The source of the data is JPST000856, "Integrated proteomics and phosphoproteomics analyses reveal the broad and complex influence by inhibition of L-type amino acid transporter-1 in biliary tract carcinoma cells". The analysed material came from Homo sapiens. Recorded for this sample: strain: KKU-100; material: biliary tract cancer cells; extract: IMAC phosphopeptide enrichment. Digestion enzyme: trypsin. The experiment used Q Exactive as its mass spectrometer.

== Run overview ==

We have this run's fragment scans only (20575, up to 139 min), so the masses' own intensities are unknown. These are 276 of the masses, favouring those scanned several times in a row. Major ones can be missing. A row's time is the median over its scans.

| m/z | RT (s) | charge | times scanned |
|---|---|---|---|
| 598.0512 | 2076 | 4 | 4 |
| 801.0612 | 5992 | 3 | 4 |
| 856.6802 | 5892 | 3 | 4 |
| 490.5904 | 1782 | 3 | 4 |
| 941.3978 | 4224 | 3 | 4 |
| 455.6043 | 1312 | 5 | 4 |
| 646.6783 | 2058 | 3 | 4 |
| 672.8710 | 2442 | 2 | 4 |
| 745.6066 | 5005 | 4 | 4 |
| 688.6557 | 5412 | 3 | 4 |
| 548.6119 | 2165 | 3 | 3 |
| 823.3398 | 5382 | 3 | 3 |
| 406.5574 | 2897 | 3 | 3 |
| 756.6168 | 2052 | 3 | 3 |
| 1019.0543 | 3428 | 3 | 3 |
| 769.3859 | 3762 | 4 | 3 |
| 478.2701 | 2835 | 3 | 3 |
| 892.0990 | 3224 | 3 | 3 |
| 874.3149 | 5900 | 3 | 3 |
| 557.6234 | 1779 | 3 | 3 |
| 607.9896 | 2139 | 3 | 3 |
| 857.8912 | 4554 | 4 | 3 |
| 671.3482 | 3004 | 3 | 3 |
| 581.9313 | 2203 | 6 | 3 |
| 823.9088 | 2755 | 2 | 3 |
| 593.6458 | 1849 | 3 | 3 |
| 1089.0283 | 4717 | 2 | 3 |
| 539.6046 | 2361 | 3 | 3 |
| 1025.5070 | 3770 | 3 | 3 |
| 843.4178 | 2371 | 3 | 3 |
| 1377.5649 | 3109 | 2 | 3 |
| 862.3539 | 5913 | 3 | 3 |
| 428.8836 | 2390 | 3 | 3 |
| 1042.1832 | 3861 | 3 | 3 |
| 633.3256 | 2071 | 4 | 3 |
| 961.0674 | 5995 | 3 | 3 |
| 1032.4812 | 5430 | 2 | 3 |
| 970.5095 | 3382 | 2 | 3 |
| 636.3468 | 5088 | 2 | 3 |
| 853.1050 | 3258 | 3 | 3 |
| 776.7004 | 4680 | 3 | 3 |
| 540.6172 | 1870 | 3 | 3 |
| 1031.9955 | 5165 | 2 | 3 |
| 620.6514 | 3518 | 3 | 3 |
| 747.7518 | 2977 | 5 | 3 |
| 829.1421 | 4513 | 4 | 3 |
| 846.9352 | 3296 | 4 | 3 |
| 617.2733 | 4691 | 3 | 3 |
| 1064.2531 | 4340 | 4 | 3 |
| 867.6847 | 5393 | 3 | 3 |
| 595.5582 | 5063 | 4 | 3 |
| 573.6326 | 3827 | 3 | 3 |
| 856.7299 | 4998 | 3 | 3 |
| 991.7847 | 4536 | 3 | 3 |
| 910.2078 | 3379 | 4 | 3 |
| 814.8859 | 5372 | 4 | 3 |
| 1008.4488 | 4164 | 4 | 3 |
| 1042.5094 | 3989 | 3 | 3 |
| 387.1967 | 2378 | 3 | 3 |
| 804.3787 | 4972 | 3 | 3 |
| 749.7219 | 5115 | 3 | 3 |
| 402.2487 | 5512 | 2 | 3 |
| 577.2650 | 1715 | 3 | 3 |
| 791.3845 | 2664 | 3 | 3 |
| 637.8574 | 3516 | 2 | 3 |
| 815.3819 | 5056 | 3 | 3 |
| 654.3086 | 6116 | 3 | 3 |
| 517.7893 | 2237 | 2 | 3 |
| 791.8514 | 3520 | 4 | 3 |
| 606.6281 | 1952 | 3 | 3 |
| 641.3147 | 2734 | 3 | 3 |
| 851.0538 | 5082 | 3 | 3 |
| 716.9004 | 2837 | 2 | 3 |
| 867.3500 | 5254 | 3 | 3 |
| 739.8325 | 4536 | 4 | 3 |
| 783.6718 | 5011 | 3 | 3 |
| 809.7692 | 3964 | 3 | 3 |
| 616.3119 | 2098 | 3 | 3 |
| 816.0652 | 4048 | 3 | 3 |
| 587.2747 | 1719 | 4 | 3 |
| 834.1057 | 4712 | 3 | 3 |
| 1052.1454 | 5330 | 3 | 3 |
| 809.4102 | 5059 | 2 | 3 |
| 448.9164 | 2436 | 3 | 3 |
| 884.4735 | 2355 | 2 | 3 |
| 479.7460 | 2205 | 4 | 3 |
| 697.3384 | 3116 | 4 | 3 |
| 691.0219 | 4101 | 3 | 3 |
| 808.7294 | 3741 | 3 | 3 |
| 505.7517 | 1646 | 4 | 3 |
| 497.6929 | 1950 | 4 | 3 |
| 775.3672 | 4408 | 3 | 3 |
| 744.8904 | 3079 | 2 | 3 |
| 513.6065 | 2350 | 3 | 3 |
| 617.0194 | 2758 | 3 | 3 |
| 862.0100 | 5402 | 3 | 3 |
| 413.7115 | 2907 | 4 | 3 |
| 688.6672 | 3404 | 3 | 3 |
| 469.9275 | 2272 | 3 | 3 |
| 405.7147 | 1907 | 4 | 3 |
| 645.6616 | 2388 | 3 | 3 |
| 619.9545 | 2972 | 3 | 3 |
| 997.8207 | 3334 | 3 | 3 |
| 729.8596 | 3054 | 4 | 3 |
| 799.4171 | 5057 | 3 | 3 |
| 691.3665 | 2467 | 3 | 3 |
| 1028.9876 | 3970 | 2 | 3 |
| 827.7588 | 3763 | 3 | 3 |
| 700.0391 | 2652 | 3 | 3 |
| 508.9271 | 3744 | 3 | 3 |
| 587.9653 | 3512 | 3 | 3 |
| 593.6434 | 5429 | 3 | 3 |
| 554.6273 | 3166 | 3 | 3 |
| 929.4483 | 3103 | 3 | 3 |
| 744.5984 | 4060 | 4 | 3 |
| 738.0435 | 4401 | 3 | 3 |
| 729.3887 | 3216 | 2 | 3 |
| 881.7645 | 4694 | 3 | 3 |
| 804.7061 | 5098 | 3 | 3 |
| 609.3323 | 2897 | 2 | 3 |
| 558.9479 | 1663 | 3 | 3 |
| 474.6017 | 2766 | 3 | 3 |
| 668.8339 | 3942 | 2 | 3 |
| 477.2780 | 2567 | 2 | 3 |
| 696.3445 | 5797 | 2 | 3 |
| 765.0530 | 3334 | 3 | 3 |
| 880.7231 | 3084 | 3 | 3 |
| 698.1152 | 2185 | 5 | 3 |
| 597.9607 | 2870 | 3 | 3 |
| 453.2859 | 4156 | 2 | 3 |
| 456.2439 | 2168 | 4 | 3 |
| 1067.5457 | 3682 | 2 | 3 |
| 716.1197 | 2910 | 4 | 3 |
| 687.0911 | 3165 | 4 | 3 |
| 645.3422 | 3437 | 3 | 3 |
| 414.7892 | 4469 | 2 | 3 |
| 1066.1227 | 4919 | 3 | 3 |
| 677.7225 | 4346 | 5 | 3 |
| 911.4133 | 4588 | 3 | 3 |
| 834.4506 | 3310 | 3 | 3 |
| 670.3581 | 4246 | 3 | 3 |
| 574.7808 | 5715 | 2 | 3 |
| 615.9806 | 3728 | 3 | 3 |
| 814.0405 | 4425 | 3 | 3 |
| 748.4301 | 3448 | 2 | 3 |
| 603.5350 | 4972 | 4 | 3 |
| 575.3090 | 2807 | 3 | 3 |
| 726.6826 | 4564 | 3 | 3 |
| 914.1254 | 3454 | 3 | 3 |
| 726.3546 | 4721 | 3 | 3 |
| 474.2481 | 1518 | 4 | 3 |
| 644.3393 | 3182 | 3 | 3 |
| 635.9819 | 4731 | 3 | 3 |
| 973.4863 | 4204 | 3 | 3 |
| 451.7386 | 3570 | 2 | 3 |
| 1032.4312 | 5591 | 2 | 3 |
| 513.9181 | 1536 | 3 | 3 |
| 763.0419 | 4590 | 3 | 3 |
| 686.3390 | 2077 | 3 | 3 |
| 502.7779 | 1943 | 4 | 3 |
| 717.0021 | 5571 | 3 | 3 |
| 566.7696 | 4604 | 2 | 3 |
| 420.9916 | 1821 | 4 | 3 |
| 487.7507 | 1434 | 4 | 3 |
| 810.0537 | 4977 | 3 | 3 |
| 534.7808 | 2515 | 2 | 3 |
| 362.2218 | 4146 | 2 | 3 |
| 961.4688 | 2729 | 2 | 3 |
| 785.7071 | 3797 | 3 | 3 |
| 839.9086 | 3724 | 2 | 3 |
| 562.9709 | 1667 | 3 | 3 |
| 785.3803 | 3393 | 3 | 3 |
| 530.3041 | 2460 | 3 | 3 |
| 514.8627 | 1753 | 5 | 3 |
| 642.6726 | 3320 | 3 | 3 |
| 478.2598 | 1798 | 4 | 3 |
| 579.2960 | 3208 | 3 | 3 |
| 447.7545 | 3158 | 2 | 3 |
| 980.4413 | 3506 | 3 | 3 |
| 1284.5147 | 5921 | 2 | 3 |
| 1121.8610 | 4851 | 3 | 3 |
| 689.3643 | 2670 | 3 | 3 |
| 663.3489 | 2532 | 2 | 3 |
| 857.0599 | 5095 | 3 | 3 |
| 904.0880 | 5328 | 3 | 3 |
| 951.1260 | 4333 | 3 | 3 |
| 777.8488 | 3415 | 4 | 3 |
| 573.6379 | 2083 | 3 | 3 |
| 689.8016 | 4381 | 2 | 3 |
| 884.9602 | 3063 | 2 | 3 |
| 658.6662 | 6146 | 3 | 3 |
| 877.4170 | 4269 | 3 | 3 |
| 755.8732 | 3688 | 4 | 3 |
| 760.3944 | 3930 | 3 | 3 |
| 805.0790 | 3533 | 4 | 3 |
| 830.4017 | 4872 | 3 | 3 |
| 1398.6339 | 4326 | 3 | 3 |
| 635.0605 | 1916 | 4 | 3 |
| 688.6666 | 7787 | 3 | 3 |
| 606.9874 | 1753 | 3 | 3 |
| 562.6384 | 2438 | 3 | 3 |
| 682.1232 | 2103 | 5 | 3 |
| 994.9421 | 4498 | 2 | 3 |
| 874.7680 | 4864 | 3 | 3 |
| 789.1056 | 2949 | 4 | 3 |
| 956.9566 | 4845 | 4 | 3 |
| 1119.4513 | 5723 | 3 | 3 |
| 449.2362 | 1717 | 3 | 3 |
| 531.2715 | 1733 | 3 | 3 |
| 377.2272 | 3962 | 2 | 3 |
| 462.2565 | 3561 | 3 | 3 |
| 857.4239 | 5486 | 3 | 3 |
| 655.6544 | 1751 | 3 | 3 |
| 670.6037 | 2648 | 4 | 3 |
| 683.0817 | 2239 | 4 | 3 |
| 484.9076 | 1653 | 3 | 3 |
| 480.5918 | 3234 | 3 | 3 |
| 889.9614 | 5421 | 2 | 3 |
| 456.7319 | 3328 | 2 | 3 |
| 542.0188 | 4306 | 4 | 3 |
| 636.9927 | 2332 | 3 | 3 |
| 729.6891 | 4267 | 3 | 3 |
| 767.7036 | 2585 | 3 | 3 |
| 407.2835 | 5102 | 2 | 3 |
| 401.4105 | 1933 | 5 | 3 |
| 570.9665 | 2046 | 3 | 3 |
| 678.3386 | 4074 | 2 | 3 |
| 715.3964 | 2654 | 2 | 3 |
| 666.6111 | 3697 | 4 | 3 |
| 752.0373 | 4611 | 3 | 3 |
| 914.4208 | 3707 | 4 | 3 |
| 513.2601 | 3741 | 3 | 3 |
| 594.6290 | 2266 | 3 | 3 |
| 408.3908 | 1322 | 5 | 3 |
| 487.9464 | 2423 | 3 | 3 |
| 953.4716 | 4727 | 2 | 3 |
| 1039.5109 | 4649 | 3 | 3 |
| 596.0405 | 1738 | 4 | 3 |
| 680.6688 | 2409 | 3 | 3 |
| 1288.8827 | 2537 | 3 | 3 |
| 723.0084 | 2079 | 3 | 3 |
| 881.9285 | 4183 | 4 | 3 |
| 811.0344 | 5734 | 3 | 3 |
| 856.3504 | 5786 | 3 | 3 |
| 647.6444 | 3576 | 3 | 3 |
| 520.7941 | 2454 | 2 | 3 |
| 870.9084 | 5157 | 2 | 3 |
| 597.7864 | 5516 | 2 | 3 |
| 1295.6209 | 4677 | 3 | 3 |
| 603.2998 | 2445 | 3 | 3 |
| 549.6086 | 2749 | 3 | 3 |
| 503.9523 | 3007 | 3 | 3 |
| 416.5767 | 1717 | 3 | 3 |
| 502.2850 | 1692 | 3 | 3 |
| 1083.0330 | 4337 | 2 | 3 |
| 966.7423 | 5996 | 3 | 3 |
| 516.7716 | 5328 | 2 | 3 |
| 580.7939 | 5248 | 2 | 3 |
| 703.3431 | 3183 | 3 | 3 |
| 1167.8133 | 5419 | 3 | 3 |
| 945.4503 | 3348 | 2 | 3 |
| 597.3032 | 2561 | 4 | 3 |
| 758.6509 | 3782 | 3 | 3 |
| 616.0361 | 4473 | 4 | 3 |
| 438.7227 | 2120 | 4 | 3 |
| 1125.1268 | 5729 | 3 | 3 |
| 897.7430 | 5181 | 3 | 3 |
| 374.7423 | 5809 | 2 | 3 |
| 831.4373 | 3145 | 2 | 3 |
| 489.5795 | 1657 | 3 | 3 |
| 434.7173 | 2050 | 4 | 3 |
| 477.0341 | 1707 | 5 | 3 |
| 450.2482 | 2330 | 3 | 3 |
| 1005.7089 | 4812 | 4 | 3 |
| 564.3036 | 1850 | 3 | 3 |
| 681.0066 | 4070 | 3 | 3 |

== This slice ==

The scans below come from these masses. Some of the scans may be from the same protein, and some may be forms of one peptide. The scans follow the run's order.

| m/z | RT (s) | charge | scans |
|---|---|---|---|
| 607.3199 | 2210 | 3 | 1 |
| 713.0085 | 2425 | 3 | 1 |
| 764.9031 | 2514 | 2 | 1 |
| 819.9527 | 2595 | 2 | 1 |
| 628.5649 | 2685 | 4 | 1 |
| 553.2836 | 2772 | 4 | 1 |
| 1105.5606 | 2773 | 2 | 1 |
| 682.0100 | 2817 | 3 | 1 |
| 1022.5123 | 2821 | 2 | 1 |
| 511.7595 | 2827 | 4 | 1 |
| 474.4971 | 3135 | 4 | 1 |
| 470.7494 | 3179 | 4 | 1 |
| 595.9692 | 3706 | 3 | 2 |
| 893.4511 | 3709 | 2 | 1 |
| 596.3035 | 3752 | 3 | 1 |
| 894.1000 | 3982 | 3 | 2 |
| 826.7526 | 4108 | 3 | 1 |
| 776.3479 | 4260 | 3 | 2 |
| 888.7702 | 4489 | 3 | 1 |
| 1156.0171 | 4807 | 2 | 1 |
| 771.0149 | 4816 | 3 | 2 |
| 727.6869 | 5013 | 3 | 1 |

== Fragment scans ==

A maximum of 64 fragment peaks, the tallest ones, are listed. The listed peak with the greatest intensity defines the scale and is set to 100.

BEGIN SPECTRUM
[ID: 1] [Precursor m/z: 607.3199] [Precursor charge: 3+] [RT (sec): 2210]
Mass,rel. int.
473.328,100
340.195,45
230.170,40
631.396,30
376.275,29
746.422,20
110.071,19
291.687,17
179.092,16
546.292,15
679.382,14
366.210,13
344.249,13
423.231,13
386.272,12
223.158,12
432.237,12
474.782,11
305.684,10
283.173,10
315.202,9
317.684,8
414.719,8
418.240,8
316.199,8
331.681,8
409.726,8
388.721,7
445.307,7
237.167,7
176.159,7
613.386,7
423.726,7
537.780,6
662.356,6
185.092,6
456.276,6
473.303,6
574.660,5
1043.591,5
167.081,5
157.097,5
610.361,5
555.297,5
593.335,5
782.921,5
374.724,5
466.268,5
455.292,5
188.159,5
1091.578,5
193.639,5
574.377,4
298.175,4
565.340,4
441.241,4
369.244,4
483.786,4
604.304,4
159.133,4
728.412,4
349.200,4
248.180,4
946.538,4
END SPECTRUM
Putative peptide: [TMT6plex]-RSHS[Phospho]PSIDGTPK[TMT6plex]
Confidence: 99%
Could also be: -
Source protein: Poly(A) polymerase gamma (PAPOLG, Q9BWT3)
Ion assignments: H immonium 110.071 | internal-PS-CO 157.097 | internal-PS-H2O 167.081 | internal-PS 185.092 | b1^2 193.639 | whole tag 230.170 | y2^2 237.167 | internal-PSI 298.175 | b3^2 305.684 | y4^2 316.199 | b4-H3PO4^2 340.195 | y1 376.275 | b1 386.272 | b5-H3PO4^2 388.721 | b6-H3PO4^2 432.237 | a2 445.307 | b2-H2O 455.292 | b2-NH3 456.276 | b2 473.303 | y2 473.328 | b8-H3PO4^2 546.292 | y3 574.377 | prec-H3PO4^3 574.660 | b3-NH3 593.335 | b3 610.361 | y4-H2O 613.386 | y4 631.396 | b4-H3PO4 679.382 | y5-H2O 728.412 | y5 746.422 | y7 946.538 | y8 1043.591 | b8-H3PO4 1091.578

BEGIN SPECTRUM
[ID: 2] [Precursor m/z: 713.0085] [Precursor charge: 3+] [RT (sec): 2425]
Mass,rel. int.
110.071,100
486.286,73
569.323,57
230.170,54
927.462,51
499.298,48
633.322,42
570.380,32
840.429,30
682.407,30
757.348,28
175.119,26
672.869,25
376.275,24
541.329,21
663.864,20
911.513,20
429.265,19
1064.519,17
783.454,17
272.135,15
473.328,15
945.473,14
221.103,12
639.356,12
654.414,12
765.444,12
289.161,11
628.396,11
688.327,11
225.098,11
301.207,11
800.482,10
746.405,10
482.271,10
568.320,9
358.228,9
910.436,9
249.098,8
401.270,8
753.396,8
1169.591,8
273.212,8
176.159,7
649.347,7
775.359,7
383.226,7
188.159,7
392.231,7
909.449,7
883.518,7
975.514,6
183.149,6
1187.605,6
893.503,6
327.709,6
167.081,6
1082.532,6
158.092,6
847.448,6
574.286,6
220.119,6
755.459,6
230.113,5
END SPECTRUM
Putative peptide: [TMT6plex]-AGAGM[Oxidation]ITQHSSNAS[Phospho]PINR
Confidence: 99%
Could also be: -
Source protein: SAFB-like transcription modulator (SLTM, Q9NWH9)
Ion assignments: H immonium 110.071 | y1-NH3 158.092 | y1 175.119 | internal-HS 225.098 | internal-TQ 230.113 | whole tag 230.170 | y2-NH3 272.135 | a1 273.212 | y2 289.161 | b1 301.207 | b2 358.228 | a3 401.270 | b3 429.265 | y4-NH3 482.271 | b4 486.286 | y4 499.298 | y5-H3PO4 568.320 | b5-CH4SO 569.323 | b5 633.322 | y6-H3PO4 639.356 | b6-CH4SO 682.407 | b6 746.405 | y7-H3PO4 753.396 | b7-CH4SO 783.454 | y8-H3PO4 840.429 | b7 847.448 | b8-CH4SO 911.513 | y9-H3PO4 927.462 | b8 975.514 | y10-H3PO4 1064.519

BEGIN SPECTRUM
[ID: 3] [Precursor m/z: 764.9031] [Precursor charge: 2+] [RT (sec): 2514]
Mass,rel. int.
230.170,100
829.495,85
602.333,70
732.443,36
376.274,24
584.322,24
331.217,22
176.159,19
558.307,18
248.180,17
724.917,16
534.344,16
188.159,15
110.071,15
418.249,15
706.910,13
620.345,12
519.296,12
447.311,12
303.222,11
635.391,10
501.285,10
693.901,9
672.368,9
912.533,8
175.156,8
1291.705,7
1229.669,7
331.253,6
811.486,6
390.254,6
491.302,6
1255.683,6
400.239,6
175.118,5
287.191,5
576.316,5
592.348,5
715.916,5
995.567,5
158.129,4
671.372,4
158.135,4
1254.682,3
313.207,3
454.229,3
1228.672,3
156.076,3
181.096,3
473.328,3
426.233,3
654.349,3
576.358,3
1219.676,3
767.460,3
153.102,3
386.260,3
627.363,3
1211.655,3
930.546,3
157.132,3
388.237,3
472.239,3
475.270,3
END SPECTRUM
Putative peptide: [TMT6plex]-TSTT[Phospho]PPTSAK[TMT6plex]
Confidence: 98%
Could also be: -
Source protein: Cullin-4B (CUL4B, Q13620)
Ion assignments: whole tag 230.170 | a1 303.222 | b1 331.217 | y1 376.274 | a2 390.254 | b2-H2O 400.239 | b2 418.249 | y2 447.311 | internal-PPTSA 454.229 | a3 491.302 | b3-H2O 501.285 | b3 519.296 | y3 534.344 | b4-H3PO4 602.333 | y4 635.391 | prec-H3PO4^2 715.916 | y5 732.443 | y6-H2O 811.486 | y6 829.495 | y7-H3PO4 912.533

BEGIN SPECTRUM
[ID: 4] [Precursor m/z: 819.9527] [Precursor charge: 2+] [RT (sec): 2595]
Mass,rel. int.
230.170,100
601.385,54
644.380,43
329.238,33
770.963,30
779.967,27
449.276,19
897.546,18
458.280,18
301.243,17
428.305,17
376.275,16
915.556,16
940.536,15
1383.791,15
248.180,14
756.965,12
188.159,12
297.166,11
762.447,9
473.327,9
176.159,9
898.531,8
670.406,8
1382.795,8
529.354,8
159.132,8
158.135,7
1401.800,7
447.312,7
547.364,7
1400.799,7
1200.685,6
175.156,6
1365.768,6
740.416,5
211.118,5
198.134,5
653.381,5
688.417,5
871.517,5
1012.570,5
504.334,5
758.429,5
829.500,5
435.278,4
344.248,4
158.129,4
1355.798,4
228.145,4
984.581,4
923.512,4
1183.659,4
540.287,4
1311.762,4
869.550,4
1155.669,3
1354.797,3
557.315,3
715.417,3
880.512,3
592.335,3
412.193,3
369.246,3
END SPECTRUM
Putative peptide: [TMT6plex]-VVT[Phospho]N[Deamidated]ARSPGAK[TMT6plex]
Confidence: 90%
Could also be: -
Source protein: SAFB-like transcription modulator (SLTM, Q9NWH9)
Ion assignments: internal-AR 228.145 | whole tag 230.170 | a1 301.243 | b1 329.238 | y1 376.275 | b2 428.305 | y2 447.312 | y7-H2O^2 449.276 | y7^2 458.280 | y3 504.334 | y9-H3PO4^2 557.315 | y4 601.385 | y5-H2O 670.406 | y5 688.417 | prec-H3PO4^2 770.963 | y7-H2O 897.546 | y7-NH3 898.531 | y7 915.556 | b7-H3PO4 940.536 | y8-H2O 1012.570

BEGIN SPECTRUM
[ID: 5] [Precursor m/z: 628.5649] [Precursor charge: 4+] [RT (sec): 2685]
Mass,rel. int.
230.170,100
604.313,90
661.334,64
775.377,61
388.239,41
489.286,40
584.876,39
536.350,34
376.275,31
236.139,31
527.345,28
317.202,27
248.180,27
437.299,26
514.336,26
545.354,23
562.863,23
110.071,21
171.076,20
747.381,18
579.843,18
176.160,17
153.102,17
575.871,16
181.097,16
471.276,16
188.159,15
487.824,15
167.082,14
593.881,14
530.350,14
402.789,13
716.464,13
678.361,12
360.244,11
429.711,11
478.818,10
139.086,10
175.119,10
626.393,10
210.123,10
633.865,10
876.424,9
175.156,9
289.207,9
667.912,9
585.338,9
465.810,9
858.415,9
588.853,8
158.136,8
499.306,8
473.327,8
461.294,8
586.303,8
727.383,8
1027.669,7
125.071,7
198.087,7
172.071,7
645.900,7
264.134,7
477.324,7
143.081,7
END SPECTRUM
Putative peptide: [TMT6plex]-SATDGNTSTT[Phospho]PPTS[Phospho]AK[TMT6plex]K[TMT6plex]
Confidence: 60%
Could also be: [TMT6plex]-SATDGNTST[Phospho]TPPTS[Phospho]AK[TMT6plex]K[TMT6plex] (15%); [TMT6plex]-SATDGNTS[Phospho]TTPPTS[Phospho]AK[TMT6plex]K[TMT6plex] (15%)
Positional isomers that this scan does not fully resolve.
Source protein: Cullin-4B (CUL4B, Q13620)
Ion assignments (top candidate): internal-GN 172.071 | whole tag 230.170 | a1 289.207 | b1 317.202 | a2 360.244 | y1 376.275 | b2 388.239 | y3^2 402.789 | y4-H3PO4^2 437.299 | a3 461.294 | b3-H2O 471.276 | y5-H3PO4^2 487.824 | b3 489.286 | y6-H3PO4^2 536.350 | y7-H3PO4^2 584.876 | y6^2 585.338 | b4-H2O 586.303 | b4 604.313 | y7^2 633.865 | b5 661.334 | a6 747.381 | b6 775.377 | b7-H2O 858.415 | b7 876.424

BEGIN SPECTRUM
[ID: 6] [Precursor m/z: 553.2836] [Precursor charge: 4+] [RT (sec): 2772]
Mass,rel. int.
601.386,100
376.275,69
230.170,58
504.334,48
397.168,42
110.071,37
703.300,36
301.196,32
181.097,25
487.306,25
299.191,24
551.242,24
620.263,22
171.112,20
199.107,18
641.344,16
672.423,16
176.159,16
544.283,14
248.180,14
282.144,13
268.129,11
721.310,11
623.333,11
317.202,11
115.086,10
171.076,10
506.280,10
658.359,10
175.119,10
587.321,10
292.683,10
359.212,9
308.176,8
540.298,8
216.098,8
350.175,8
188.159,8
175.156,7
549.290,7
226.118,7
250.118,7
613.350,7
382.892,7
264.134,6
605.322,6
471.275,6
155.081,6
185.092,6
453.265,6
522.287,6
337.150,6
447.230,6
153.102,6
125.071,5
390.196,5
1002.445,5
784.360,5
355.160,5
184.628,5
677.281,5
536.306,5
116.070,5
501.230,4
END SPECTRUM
Putative peptide: [TMT6plex]-S[Phospho]PGSTPTTPTSSQAPQK[TMT6plex]
Confidence: 98%
Could also be: -
Source protein: Nuclear pore complex protein Nup214 (NUP214, P35658)
Ion assignments: internal-PG 155.081 | internal-TP-CO 171.112 | internal-TP-H2O 181.097 | internal-TP 199.107 | internal-SQ 216.098 | internal-PQ 226.118 | whole tag 230.170 | y3-NH3^2 292.683 | y3^2 301.196 | y1 376.275 | b1 397.168 | b3-H3PO4 453.265 | y2-NH3 487.306 | internal-PTSSQ 501.230 | y2 504.334 | b4-H3PO4 540.298 | b3 551.242 | y3 601.386 | b4-H2O 620.263 | b5-H3PO4 641.344 | y4 672.423 | b5-H2O 721.310

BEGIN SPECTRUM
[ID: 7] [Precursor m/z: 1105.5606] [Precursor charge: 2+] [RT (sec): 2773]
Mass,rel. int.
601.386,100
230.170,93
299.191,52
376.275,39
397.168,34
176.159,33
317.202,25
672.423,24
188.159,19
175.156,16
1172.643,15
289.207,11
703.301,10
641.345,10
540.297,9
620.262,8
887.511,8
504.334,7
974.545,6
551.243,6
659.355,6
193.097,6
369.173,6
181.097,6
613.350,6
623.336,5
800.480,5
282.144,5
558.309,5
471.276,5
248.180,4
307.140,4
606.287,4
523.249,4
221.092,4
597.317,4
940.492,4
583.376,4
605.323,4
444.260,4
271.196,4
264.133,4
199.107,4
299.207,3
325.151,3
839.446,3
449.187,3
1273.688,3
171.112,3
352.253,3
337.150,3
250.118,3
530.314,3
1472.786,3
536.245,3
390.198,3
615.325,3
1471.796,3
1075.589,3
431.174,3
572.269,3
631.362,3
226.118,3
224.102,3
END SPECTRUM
Putative peptide: [TMT6plex]-SPGST[Phospho]PTTPTSSQAPQK[TMT6plex]
Confidence: 45%
Could also be: [TMT6plex]-S[Phospho]PGSTPTTPTSSQAPQK[TMT6plex] (25%); [TMT6plex]-SPGSTPT[Phospho]TPTSSQAPQK[TMT6plex] (20%); [TMT6plex]-SPGSTPTT[Phospho]PTSSQAPQK[TMT6plex] (5%)
Positional isomers that this scan does not fully resolve.
Source protein: Nuclear pore complex protein Nup214 (NUP214, P35658)
Ion assignments (top candidate): internal-PT-CO 171.112 | internal-PT-H2O 181.097 | internal-PT 199.107 | internal-PQ 226.118 | whole tag 230.170 | a1 289.207 | b1 317.202 | y1 376.275 | b3 471.276 | y2 504.334 | a4 530.314 | b4-H2O 540.297 | b4 558.309 | internal-PTSSQA 572.269 | y3-H2O 583.376 | y3 601.386 | b5-H3PO4 641.345 | y4 672.423 | y5 800.480 | b7-H3PO4 839.446 | y6 887.511 | b8-H3PO4 940.492 | y7 974.545 | y8 1075.589 | y9 1172.643 | y10 1273.688 | y12 1471.796

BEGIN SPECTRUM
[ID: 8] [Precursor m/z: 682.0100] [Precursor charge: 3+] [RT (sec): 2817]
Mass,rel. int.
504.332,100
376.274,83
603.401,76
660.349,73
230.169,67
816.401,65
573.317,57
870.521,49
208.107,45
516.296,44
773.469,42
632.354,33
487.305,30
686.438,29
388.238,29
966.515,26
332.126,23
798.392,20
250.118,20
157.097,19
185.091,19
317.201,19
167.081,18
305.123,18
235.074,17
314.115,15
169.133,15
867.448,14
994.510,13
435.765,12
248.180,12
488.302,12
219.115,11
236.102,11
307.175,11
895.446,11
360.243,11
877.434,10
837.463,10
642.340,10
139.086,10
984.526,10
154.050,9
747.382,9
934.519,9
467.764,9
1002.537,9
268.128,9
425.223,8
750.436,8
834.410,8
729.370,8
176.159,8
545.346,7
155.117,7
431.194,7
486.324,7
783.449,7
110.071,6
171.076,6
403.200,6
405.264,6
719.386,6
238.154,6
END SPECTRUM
Putative peptide: [TMT6plex]-SAQGSSS[Phospho]PVPSM[Oxidation]VQK[TMT6plex]
Confidence: 98%
Could also be: -
Source protein: Nuclear pore complex protein Nup214 (NUP214, P35658)
Ion assignments: internal-PS-CO 157.097 | internal-PS-H2O 167.081 | internal-PS 185.091 | whole tag 230.169 | internal-SM[Oxidation] 235.074 | internal-PSM[Oxidation]-H2O 314.115 | b1 317.201 | internal-PSM[Oxidation] 332.126 | a2 360.243 | y1 376.274 | b2 388.238 | internal-VPSM[Oxidation] 431.194 | y6-CH4SO^2 435.765 | y6^2 467.764 | y2-H2O 486.324 | y2-NH3 487.305 | a3 488.302 | y2 504.332 | b3 516.296 | b4 573.317 | y3 603.401 | a5 632.354 | b5-H2O 642.340 | b5 660.349 | y4-CH4SO 686.438 | a6 719.386 | b6-H2O 729.370 | b6 747.382 | y4 750.436 | y5-CH4SO 773.469 | b7-H3PO4 816.401 | y5 837.463 | y6-CH4SO 870.521 | y6 934.519

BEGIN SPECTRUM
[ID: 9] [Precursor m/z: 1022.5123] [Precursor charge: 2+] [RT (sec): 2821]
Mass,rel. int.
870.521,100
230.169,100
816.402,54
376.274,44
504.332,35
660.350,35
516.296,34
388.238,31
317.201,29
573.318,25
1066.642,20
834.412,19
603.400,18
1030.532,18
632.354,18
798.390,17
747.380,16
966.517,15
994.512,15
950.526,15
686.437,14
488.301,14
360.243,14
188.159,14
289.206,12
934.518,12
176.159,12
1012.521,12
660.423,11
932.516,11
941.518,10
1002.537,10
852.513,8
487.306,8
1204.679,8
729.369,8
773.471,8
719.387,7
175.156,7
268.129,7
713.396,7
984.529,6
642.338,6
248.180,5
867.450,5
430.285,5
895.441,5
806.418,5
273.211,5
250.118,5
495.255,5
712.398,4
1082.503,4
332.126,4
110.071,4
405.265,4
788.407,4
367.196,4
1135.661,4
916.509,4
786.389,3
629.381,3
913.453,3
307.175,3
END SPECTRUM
The same neutral mass as scan 8, in a different charge state and at about the same time. The peaks in common include that scan's b3, b4, b5, b6, y1, y2, y3 and y6.
Putative peptide: [TMT6plex]-SAQGSSS[Phospho]PVPSM[Oxidation]VQK[TMT6plex]
Confidence: 55%
Could also be: [TMT6plex]-SAQGSSSPVPS[Phospho]M[Oxidation]VQK[TMT6plex] (45%)
Positional isomers that this scan does not fully resolve.
Source protein: Nuclear pore complex protein Nup214 (NUP214, P35658)
Ion assignments (top candidate): whole tag 230.169 | a1 289.206 | b1 317.201 | internal-PSM[Oxidation] 332.126 | a2 360.243 | y1 376.274 | b2 388.238 | y2-NH3 487.306 | a3 488.301 | y2 504.332 | b3 516.296 | b4 573.318 | y3 603.400 | a5 632.354 | b5-H2O 642.338 | b5 660.350 | y4-CH4SO 686.437 | a6 719.387 | b6-H2O 729.369 | b6 747.380 | y5-CH4SO 773.471 | b7-H3PO4 816.402 | y6-CH4SO 870.521 | b8-H3PO4 913.453 | y6-H2O 916.509 | y6 934.518 | b9-H3PO4 1012.521 | y8-CH4SO 1066.642

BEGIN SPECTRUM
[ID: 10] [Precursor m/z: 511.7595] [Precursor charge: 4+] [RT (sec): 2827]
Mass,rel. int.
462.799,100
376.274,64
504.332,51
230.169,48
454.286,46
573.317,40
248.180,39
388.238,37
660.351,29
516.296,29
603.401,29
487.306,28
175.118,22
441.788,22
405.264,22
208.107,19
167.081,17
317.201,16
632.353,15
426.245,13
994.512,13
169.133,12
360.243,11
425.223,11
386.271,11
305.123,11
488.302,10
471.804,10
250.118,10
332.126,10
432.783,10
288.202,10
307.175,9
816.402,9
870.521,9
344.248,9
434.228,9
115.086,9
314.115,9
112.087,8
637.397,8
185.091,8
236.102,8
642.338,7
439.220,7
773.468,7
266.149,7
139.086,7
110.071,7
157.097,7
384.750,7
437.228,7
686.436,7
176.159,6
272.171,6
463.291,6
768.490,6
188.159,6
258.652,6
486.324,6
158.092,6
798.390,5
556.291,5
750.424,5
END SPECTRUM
Same neutral mass as scan 8, in a different charge state and at about the same time. Shared peaks include scan 8's b1, b2, b3, b4, b5, y1, y2 and y3.
Putative peptide: [TMT6plex]-SAQGSSS[Phospho]PVPSM[Oxidation]VQK[TMT6plex]
Confidence: 70%
Could also be: [TMT6plex]-SAQGSS[Phospho]SPVPSM[Oxidation]VQK[TMT6plex] (20%); [TMT6plex]-SAQGSSSPVPS[Phospho]M[Oxidation]VQK[TMT6plex] (5%)
Positional isomers that this scan does not fully resolve.
Source protein: Nuclear pore complex protein Nup214 (NUP214, P35658)
Ion assignments (top candidate): whole tag 230.169 | internal-PSM[Oxidation]-H2O 314.115 | b1 317.201 | internal-PSM[Oxidation] 332.126 | a2 360.243 | y1 376.274 | b2 388.238 | y2-H2O 486.324 | y2-NH3 487.306 | a3 488.302 | y2 504.332 | b3 516.296 | b4-NH3 556.291 | b4 573.317 | y3 603.401 | a5 632.353 | b5-H2O 642.338 | b5 660.351 | y4-CH4SO 686.436 | y5-CH4SO 773.468 | b7-H3PO4 816.402 | y6-CH4SO 870.521

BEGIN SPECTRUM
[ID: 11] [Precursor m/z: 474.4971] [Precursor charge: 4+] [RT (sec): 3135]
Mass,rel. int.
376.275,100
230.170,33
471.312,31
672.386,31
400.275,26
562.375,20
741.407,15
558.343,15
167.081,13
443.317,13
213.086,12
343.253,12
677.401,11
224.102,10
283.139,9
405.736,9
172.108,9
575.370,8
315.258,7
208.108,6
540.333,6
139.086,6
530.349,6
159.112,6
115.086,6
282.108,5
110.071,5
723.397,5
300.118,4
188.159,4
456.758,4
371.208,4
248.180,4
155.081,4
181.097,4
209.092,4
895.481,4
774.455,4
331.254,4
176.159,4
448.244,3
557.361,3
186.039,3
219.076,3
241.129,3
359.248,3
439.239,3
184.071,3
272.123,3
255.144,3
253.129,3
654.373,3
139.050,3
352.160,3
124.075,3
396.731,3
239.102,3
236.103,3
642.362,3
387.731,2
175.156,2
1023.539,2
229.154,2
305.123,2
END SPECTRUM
Putative peptide: [TMT6plex]-LGASNS[Phospho]PGQPNSVK[TMT6plex] isolated at M+1
Confidence: 80%
Could also be: anything else (20%)
Source protein: RNA-binding protein 25 (RBM25, P49756), if the peptide is right
Ion assignments: internal-PG 155.081 | whole tag 230.170 | internal-PGQ 283.139 | a1 315.258 | b1 343.253 | y1-NH3 359.248 | y1 376.275 | b2 400.275 | a3 443.317 | b3 471.312 | a4 530.349 | b4-H2O 540.333 | b4 558.343 | y3 562.375 | b5-H2O 654.373 | b5 672.386 | b6-H3PO4 741.407 | b8-H3PO4 895.481 | b9-H3PO4 1023.539

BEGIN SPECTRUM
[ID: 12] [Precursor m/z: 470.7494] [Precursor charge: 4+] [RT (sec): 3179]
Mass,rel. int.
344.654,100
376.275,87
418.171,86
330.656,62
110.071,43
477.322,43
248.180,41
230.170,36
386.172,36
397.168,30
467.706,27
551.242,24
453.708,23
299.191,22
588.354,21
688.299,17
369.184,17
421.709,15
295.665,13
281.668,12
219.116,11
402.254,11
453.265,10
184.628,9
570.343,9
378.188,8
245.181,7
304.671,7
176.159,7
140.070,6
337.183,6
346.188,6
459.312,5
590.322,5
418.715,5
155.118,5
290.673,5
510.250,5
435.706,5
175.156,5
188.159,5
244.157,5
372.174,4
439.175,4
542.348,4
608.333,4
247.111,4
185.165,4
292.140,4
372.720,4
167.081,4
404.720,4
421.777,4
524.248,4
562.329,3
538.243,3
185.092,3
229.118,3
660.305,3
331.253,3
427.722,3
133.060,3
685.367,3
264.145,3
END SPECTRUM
Putative peptide: [TMT6plex]-S[Phospho]PGHM[Oxidation]VILDQTK[TMT6plex]
Confidence: 99%
Could also be: -
Source protein: SAFB-like transcription modulator (SLTM, Q9NWH9)
Ion assignments: H immonium 110.071 | internal-M[Oxidation]V-CO 219.116 | internal-LD 229.118 | whole tag 230.170 | internal-M[Oxidation]V 247.111 | internal-PGH 292.140 | b4-H3PO4^2 295.665 | b4^2 344.654 | b5-H3PO4^2 369.184 | y1 376.275 | b1 397.168 | b5^2 418.171 | b6-H3PO4^2 418.715 | internal-PGHM[Oxidation] 439.175 | b3-H3PO4 453.265 | y2-H2O 459.312 | b6^2 467.706 | y2 477.322 | b7^2 524.248 | internal-PGHM[Oxidation]V 538.243 | b3 551.242 | y3-NH3 588.354 | b4-H3PO4 590.322 | a4 660.305 | y10-NH3^2 685.367 | b4 688.299

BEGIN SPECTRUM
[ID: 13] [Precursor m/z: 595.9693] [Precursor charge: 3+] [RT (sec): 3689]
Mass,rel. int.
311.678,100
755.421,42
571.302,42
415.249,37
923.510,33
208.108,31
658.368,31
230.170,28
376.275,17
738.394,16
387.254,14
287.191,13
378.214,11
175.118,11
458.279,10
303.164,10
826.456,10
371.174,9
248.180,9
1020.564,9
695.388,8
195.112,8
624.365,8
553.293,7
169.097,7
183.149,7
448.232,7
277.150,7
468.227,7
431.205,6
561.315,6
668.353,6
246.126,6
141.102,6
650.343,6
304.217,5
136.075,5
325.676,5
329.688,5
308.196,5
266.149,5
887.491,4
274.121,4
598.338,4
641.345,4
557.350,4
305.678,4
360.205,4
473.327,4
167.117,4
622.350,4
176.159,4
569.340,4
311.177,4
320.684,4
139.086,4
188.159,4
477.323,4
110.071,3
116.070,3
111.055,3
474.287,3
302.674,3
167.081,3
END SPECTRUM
Putative peptide: [TMT6plex]-GQSS[Phospho]PPPAPPIC[Carbamidomethyl]LR
Confidence: 80%
Could also be: [TMT6plex]-GQS[Phospho]SPPPAPPIC[Carbamidomethyl]LR (15%)
Positional isomers that this scan does not fully resolve.
Source protein: WD repeat-containing protein 62 (WDR62, O43379)
Ion assignments (top candidate): internal-PA-CO 141.102 | internal-PP-CO 167.117 | internal-PA 169.097 | y1 175.118 | internal-PP 195.112 | whole tag 230.170 | internal-IC[Carbamidomethyl]-CO 246.126 | internal-PPA 266.149 | internal-IC[Carbamidomethyl] 274.121 | b1 287.191 | internal-PPI 308.196 | y5^2 329.688 | internal-PIC[Carbamidomethyl] 371.174 | y6^2 378.214 | a2 387.254 | b2 415.249 | y3-NH3 431.205 | y3 448.232 | internal-PPIC[Carbamidomethyl] 468.227 | a3 474.287 | y4 561.315 | b4-H3PO4 571.302 | y5-NH3 641.345 | y5 658.368 | b5-H3PO4 668.353 | y6-NH3 738.394 | y6 755.421 | y7 826.456 | y8 923.510 | y9 1020.564

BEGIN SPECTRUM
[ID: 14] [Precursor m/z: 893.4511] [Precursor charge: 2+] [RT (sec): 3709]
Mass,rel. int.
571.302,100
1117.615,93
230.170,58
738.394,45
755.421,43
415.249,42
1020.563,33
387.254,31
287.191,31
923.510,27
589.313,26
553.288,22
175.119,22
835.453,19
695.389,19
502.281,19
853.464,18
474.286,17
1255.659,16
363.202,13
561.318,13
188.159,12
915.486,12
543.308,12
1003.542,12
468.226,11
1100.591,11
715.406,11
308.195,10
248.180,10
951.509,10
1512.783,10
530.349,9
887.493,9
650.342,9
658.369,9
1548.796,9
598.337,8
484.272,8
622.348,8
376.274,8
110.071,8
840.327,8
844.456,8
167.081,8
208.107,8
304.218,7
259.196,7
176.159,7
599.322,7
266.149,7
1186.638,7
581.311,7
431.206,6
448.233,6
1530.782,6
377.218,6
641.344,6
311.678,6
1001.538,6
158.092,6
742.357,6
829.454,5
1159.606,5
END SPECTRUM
Putative peptide: [TMT6plex]-GQSS[Phospho]PPPAPPIC[Carbamidomethyl]LR
Confidence: 99%
Could also be: -
Source protein: WD repeat-containing protein 62 (WDR62, O43379)
Ion assignments: y1-NH3 158.092 | y1 175.119 | whole tag 230.170 | a1 259.196 | internal-PPA 266.149 | b1 287.191 | internal-PPI 308.195 | internal-PPPA 363.202 | a2 387.254 | b2 415.249 | y3-NH3 431.206 | y3 448.233 | internal-PPIC[Carbamidomethyl] 468.226 | a3 474.286 | b3-H2O 484.272 | b3 502.281 | y4-H2O 543.308 | y4 561.318 | b4-H3PO4 571.302 | internal-PPIC[Carbamidomethyl]L 581.311 | y5-NH3 641.344 | y5 658.369 | y6-NH3 738.394 | y6 755.421 | prec-H3PO4^2 844.456 | y8 923.510 | y9-NH3 1003.542 | y9 1020.563 | y10-NH3 1100.591 | y10 1117.615 | y11-H3PO4 1186.638

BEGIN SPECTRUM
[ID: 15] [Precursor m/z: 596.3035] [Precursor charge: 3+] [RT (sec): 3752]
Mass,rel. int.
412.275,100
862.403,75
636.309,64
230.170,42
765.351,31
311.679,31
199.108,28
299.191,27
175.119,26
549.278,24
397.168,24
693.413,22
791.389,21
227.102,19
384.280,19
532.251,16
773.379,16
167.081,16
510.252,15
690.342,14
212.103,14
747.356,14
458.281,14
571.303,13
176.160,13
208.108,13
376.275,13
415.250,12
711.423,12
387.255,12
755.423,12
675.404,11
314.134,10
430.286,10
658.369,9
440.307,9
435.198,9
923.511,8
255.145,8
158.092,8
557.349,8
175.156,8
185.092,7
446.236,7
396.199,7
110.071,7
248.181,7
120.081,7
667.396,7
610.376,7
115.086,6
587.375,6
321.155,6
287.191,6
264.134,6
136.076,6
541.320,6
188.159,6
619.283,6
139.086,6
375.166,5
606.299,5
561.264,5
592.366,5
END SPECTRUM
Putative peptide: [TMT6plex]-GQSS[Phospho]PPPAPPIC[Carbamidomethyl]LR isolated at M+1
Confidence: 65%
Could also be: [TMT6plex]-GQS[Phospho]SPPPAPPIC[Carbamidomethyl]LR isolated at M+1 (20%)
Positional isomers that this scan does not fully resolve.
Source protein: WD repeat-containing protein 62 (WDR62, O43379)
Ion assignments (top candidate): y1-NH3 158.092 | y1 175.119 | whole tag 230.170 | b1 287.191 | a2 387.255 | b2 415.250 | b4-H3PO4 571.303 | y5 658.369 | y6 755.423 | y8 923.511

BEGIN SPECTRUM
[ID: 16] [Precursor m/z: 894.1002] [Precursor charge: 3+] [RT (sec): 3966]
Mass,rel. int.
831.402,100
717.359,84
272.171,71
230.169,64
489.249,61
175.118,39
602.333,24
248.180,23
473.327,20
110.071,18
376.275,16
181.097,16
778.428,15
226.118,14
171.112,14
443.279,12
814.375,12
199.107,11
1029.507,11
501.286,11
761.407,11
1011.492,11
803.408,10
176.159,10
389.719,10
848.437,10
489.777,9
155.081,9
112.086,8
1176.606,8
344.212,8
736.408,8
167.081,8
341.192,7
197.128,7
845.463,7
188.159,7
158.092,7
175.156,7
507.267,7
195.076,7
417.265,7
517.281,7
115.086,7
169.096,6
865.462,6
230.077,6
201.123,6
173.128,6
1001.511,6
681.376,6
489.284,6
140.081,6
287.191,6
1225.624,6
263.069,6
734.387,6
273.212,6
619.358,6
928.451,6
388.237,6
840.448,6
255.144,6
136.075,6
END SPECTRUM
Putative peptide: [TMT6plex]-GSDIDNPTLTVM[Oxidation]DISPPSRS[Phospho]PR
Confidence: 95%
Could also be: -
Source protein: Mitogen-activated protein kinase kinase kinase 2 (MAP3K2, Q9Y2U5)
Ion assignments: R-NH3 immonium 112.086 | y1-NH3 158.092 | internal-PT-CO 171.112 | internal-TV-CO 173.128 | y1 175.118 | internal-PT-H2O 181.097 | internal-PT 199.107 | internal-TV 201.123 | internal-DN 230.077 | whole tag 230.169 | y2-NH3 255.144 | internal-M[Oxidation]D 263.069 | y2 272.171 | b1 287.191 | y3-H3PO4 341.192 | y7-H3PO4^2 389.719 | b3 489.249 | y9-H3PO4^2 489.777 | b4 602.333 | y6-H3PO4 681.376 | b5 717.359 | y7-H3PO4 778.428 | a6 803.408 | b6-NH3 814.375 | b6 831.402 | y8-H3PO4 865.462 | b7 928.451 | a8 1001.511 | b8-H2O 1011.492 | b8 1029.507 | b10-H2O 1225.624

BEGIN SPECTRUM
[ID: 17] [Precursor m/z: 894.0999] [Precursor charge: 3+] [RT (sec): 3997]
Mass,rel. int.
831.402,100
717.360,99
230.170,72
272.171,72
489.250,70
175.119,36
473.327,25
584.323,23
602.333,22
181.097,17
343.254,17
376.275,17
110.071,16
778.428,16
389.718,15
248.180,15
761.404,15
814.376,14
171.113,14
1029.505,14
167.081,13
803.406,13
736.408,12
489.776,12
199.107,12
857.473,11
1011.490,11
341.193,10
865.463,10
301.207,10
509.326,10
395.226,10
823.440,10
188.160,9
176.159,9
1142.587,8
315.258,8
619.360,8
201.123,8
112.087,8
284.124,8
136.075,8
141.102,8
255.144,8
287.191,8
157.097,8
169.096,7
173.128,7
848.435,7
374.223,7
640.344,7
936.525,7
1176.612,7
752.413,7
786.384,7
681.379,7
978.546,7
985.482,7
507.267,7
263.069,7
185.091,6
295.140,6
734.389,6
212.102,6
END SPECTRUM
Same precursor as scan 16. The peaks in common include that scan's b1, b3, b4, b5, b6, b8, y1 and y2.
Putative peptide: [TMT6plex]-GSDIDNPTLTVM[Oxidation]DISPPSRS[Phospho]PR
Confidence: 95%
Could also be: -
Source protein: Mitogen-activated protein kinase kinase kinase 2 (MAP3K2, Q9Y2U5)
Ion assignments: R-NH3 immonium 112.087 | internal-SP-CO 157.097 | internal-SP-H2O 167.081 | internal-PT-CO 171.113 | internal-TV-CO 173.128 | y1 175.119 | internal-PT-H2O 181.097 | internal-SP 185.091 | internal-PT 199.107 | internal-TV 201.123 | internal-NP 212.102 | whole tag 230.170 | y2-NH3 255.144 | internal-M[Oxidation]D 263.069 | y2 272.171 | b1 287.191 | y3-H3PO4 341.193 | b2 374.223 | y7-H3PO4^2 389.718 | internal-ISPP 395.226 | b3 489.250 | y9-H3PO4^2 489.776 | b4-H2O 584.323 | b4 602.333 | y6-H3PO4 681.379 | b5 717.360 | y7-H3PO4 778.428 | a6 803.406 | b6-NH3 814.376 | b6 831.402 | y8-H3PO4 865.463 | y9-H3PO4 978.546 | b8-H2O 1011.490 | b8 1029.505 | b9 1142.587

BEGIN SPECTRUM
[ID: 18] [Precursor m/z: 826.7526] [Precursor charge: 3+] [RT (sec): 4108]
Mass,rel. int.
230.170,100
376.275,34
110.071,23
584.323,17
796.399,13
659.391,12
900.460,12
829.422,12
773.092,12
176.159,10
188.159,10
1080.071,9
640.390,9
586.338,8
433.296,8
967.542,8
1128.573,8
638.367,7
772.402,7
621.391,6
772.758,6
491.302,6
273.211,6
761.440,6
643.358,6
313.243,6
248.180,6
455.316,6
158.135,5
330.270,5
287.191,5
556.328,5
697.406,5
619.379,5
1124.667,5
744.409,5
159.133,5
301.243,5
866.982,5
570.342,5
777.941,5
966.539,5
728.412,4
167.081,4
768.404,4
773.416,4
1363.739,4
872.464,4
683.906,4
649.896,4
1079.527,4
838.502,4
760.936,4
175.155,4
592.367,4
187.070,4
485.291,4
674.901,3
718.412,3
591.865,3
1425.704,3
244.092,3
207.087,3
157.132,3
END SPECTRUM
Putative peptide: [Acetyl]-S[Phospho]DK[TMT6plex]PDM[Oxidation]AEIEK[TMT6plex]FDK[TMT6plex]
Confidence: 99%
Could also be: -
Source protein: Thymosin beta-4 (TMSB4X, P62328)
Ion assignments: whole tag 230.170 | y1 376.275 | y2 491.302 | b3-H3PO4 584.323 | y6^2 619.379 | y3 638.367 | y7-H2O^2 674.901 | y7^2 683.906 | b5-H3PO4 796.399 | y5 1124.667

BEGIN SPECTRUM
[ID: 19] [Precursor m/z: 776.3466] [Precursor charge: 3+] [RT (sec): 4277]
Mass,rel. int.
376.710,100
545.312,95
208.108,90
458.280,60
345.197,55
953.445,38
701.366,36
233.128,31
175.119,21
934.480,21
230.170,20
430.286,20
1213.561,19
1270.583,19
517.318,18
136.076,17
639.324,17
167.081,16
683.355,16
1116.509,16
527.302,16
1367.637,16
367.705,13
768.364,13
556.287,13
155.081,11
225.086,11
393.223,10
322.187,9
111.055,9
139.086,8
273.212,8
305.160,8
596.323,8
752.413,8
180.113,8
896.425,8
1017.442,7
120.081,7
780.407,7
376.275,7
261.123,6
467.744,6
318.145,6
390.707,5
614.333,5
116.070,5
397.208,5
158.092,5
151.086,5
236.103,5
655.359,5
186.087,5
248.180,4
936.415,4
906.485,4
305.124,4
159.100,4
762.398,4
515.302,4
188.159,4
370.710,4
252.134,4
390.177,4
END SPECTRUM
Putative peptide: [TMT6plex]-DLSSS[Phospho]PPGPYGQEM[Oxidation]YAFR
Confidence: 65%
Could also be: [TMT6plex]-DLSS[Phospho]SPPGPYGQEM[Oxidation]YAFR (20%); [TMT6plex]-DLSSSPPGPY[Phospho]GQEM[Oxidation]YAFR (10%)
Positional isomers that this scan does not fully resolve.
Source protein: 5'-AMP-activated protein kinase subunit beta-2 (PRKAB2, O43741)
Ion assignments (top candidate): F immonium 120.081 | Y immonium 136.076 | y1-NH3 158.092 | y1 175.119 | whole tag 230.170 | internal-PPG 252.134 | y2-NH3 305.160 | internal-GPY 318.145 | y2 322.187 | b1 345.197 | y3 393.223 | a2 430.286 | b2 458.280 | a3 517.318 | b3-H2O 527.302 | b3 545.312 | y4 556.287 | b4-H2O 614.333 | y5-CH4SO 639.324 | b5-H3PO4 701.366 | y6-CH4SO 768.364 | y7-CH4SO 896.425 | y8-CH4SO 953.445 | y8 1017.442 | y9-CH4SO 1116.509 | y10-CH4SO 1213.561 | y11-CH4SO 1270.583 | y12-CH4SO 1367.637

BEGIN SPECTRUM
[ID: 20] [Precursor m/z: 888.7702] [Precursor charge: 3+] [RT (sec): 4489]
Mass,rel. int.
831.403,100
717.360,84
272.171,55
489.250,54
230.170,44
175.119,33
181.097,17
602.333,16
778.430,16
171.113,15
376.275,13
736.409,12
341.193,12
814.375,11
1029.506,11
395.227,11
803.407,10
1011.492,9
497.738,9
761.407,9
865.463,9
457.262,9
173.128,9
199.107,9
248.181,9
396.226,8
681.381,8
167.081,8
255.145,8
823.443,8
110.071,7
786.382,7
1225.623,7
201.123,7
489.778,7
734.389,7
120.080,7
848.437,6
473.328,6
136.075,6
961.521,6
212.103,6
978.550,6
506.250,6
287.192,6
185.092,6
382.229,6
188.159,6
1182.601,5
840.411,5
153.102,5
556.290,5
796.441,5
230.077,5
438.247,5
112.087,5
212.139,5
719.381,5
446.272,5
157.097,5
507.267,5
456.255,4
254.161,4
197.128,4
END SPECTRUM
Against scan 17, the neutral mass is about 15.99 Da lighter. The peaks in common include scan 17's b1, b3, b4, b5, b6, b8, y1 and y2.
Putative peptide: [TMT6plex]-GSDIDNPTLTVMDISPPSRS[Phospho]PR
Confidence: 95%
Could also be: -
Source protein: Mitogen-activated protein kinase kinase kinase 2 (MAP3K2, Q9Y2U5)
Ion assignments: R-NH3 immonium 112.087 | internal-SP-CO 157.097 | internal-SP-H2O 167.081 | internal-PT-CO 171.113 | internal-TV-CO 173.128 | y1 175.119 | internal-PT-H2O 181.097 | internal-SP 185.092 | internal-PT 199.107 | internal-TV 201.123 | internal-NP 212.103 | internal-DN 230.077 | whole tag 230.170 | y2-H2O 254.161 | y2-NH3 255.145 | y2 272.171 | b1 287.192 | y3-H3PO4 341.193 | internal-ISPP 395.227 | internal-PPSR 438.247 | b3 489.250 | y9-H3PO4^2 489.778 | b4 602.333 | y6-H3PO4 681.381 | b5 717.360 | y7-H3PO4 778.430 | a6 803.407 | b6-NH3 814.375 | b6 831.403 | y8-H3PO4 865.463 | y9-H3PO4 978.550 | b8-H2O 1011.492 | b8 1029.506 | b10-H2O 1225.623

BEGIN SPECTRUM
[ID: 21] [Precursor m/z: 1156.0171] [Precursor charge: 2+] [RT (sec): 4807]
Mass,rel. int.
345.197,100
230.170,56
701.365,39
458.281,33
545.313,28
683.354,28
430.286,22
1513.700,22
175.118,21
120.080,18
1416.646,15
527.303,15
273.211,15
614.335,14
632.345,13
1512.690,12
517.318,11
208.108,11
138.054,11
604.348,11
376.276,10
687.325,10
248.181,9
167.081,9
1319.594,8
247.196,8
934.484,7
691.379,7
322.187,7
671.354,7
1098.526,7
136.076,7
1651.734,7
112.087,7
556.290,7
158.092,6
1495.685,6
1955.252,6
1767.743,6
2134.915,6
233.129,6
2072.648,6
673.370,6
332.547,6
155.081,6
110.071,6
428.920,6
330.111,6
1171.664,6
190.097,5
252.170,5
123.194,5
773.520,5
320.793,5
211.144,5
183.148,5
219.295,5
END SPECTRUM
Putative peptide: [TMT6plex]-DLSSS[Phospho]PPGPYGQEMYAFR
Confidence: 95%
Could also be: -
Source protein: 5'-AMP-activated protein kinase subunit beta-2 (PRKAB2, O43741)
Ion assignments: R-NH3 immonium 112.087 | F immonium 120.080 | Y immonium 136.076 | internal-PG 155.081 | y1-NH3 158.092 | y1 175.118 | whole tag 230.170 | y2 322.187 | b1 345.197 | a2 430.286 | b2 458.281 | a3 517.318 | b3-H2O 527.303 | b3 545.313 | y4 556.290 | a4 604.348 | b4-H2O 614.335 | b4 632.345 | y5 687.325 | b5-H3PO4 701.365 | y13 1512.690

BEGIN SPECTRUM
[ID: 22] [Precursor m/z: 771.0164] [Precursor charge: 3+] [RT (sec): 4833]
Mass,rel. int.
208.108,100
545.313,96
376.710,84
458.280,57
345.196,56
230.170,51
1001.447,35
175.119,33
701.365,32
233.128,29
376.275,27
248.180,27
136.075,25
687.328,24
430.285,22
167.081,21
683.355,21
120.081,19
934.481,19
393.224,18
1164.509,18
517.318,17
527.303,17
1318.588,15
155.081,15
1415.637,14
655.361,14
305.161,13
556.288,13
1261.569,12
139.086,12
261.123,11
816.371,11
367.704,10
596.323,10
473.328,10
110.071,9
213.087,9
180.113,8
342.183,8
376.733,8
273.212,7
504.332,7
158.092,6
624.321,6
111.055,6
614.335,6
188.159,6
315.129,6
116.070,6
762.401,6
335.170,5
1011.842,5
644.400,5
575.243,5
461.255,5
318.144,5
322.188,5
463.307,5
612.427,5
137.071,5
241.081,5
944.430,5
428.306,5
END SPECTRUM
Same neutral mass as scan 21, at another charge and at about the same time. Recurring here: scan 21's b1, b2, b3, y1, y2, y4 and y5.
Putative peptide: [TMT6plex]-DLSSS[Phospho]PPGPYGQEMYAFR
Confidence: 80%
Could also be: [TMT6plex]-DLSS[Phospho]SPPGPYGQEMYAFR (20%)
Positional isomers that this scan does not fully resolve.
Source protein: 5'-AMP-activated protein kinase subunit beta-2 (PRKAB2, O43741)
Ion assignments (top candidate): F immonium 120.081 | Y immonium 136.075 | internal-PG 155.081 | y1-NH3 158.092 | y1 175.119 | whole tag 230.170 | internal-PY-CO 233.128 | internal-PY 261.123 | y2-NH3 305.161 | internal-GQE 315.129 | internal-GPY 318.144 | y2 322.188 | b1 345.196 | y3 393.224 | a2 430.285 | b2 458.280 | a3 517.318 | b3-H2O 527.303 | b3 545.313 | y4 556.288 | internal-PYGQE 575.243 | b4-H2O 614.335 | y5 687.328 | b5-H3PO4 701.365 | y6 816.371 | y7 944.430 | y8 1001.447 | y9 1164.509 | y10 1261.569 | y11 1318.588 | y12 1415.637

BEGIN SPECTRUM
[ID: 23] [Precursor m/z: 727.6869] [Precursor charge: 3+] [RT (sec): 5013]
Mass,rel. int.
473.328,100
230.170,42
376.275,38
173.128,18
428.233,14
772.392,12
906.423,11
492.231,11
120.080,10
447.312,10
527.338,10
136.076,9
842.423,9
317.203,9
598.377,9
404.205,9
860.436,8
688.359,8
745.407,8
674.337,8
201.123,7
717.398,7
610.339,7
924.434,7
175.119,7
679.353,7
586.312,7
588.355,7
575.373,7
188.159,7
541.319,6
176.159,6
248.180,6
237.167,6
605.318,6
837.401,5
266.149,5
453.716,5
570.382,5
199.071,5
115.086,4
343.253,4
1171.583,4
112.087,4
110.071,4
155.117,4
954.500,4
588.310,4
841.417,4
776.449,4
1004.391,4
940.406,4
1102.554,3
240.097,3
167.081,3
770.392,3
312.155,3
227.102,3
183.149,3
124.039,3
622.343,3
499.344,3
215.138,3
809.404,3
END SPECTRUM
Putative peptide: [TMT6plex]-M[Oxidation]DLS[Phospho]YSLESIEDPK[TMT6plex]
Confidence: 80%
Could also be: [TMT6plex]-M[Oxidation]DLSYS[Phospho]LESIEDPK[TMT6plex] (10%); [TMT6plex]-M[Oxidation]DLSYSLES[Phospho]IEDPK[TMT6plex] (5%)
Positional isomers that this scan does not fully resolve.
Source protein: Centromere-associated protein E (CENPE, Q02224)
Ion assignments (top candidate): Y immonium 136.076 | whole tag 230.170 | y2^2 237.167 | y1 376.275 | b2-CH4SO 428.233 | y2 473.328 | b2 492.231 | b3-CH4SO 541.319 | y3 588.355 | b3 605.318 | b4-H3PO4 674.337 | y4 717.398 | b5-H3PO4 837.401 | b6-H3PO4 924.434 | b6-H2O 1004.391

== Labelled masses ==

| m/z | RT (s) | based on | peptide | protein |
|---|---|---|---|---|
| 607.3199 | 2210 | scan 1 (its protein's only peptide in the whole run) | [TMT6plex]-RSHS[Phospho]PSIDGTPK[TMT6plex] | PAPOLG (rests on one peptide) |
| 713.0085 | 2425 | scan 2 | [TMT6plex]-AGAGM[Oxidation]ITQHSSNAS[Phospho]PINR | SLTM |
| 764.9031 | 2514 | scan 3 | [TMT6plex]-TSTT[Phospho]PPTSAK[TMT6plex] | CUL4B |
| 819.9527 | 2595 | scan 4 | [TMT6plex]-VVT[Phospho]N[Deamidated]ARSPGAK[TMT6plex] | SLTM |
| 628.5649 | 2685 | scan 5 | [TMT6plex]-SATDGNTSTT[Phospho]PPTS[Phospho]AK[TMT6plex]K[TMT6plex] (site uncertain) | CUL4B |
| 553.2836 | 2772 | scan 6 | [TMT6plex]-S[Phospho]PGSTPTTPTSSQAPQK[TMT6plex] | NUP214 |
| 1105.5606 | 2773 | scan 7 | [TMT6plex]-SPGST[Phospho]PTTPTSSQAPQK[TMT6plex] (site uncertain) | NUP214 |
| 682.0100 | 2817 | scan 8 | [TMT6plex]-SAQGSSS[Phospho]PVPSM[Oxidation]VQK[TMT6plex] | NUP214 |
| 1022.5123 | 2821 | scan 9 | [TMT6plex]-SAQGSSS[Phospho]PVPSM[Oxidation]VQK[TMT6plex] (site uncertain) | NUP214 |
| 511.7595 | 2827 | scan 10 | [TMT6plex]-SAQGSSS[Phospho]PVPSM[Oxidation]VQK[TMT6plex] (site uncertain) | NUP214 |
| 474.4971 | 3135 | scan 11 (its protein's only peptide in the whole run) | [TMT6plex]-LGASNS[Phospho]PGQPNSVK[TMT6plex] isolated at M+1 (uncertain) | RBM25, if the peptide is right (rests on one peptide) |
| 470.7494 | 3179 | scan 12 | [TMT6plex]-S[Phospho]PGHM[Oxidation]VILDQTK[TMT6plex] | SLTM |
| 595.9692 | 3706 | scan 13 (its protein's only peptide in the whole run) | [TMT6plex]-GQSS[Phospho]PPPAPPIC[Carbamidomethyl]LR (site uncertain) | WDR62 (rests on one peptide) |
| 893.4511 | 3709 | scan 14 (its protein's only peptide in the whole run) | [TMT6plex]-GQSS[Phospho]PPPAPPIC[Carbamidomethyl]LR | WDR62 (rests on one peptide) |
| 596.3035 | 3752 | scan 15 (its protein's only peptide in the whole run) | [TMT6plex]-GQSS[Phospho]PPPAPPIC[Carbamidomethyl]LR isolated at M+1 (site uncertain) | WDR62 (rests on one peptide) |
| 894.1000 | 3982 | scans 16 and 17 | [TMT6plex]-GSDIDNPTLTVM[Oxidation]DISPPSRS[Phospho]PR | MAP3K2 |
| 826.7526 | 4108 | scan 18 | [Acetyl]-S[Phospho]DK[TMT6plex]PDM[Oxidation]AEIEK[TMT6plex]FDK[TMT6plex] | TMSB4X |
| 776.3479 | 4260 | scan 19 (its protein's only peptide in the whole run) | [TMT6plex]-DLSSS[Phospho]PPGPYGQEM[Oxidation]YAFR (site uncertain) | PRKAB2 (rests on one peptide) |
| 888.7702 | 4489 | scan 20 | [TMT6plex]-GSDIDNPTLTVMDISPPSRS[Phospho]PR | MAP3K2 |
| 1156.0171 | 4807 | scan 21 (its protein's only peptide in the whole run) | [TMT6plex]-DLSSS[Phospho]PPGPYGQEMYAFR | PRKAB2 (rests on one peptide) |
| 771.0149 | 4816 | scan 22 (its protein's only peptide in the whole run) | [TMT6plex]-DLSSS[Phospho]PPGPYGQEMYAFR (site uncertain) | PRKAB2 (rests on one peptide) |
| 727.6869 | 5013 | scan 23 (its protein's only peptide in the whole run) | [TMT6plex]-M[Oxidation]DLS[Phospho]YSLESIEDPK[TMT6plex] (site uncertain) | CENPE (rests on one peptide) |

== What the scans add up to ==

- Scans 2, 4 and 12: 3 peptides of SAFB-like transcription modulator (SLTM, Q9NWH9). These scans cover residues 415-425, 553-564 and 989-1006 of its 1034 residues.
- Scans 3 and 5: 2 peptides of Cullin-4B (CUL4B, Q13620). These scans cover residues 40-56 of its 913 residues.
- Scans 6, 7, 8, 9 and 10: 2 peptides of Nuclear pore complex protein Nup214 (NUP214, P35658). These scans cover residues 430-446 and 651-665 of its 2090 residues.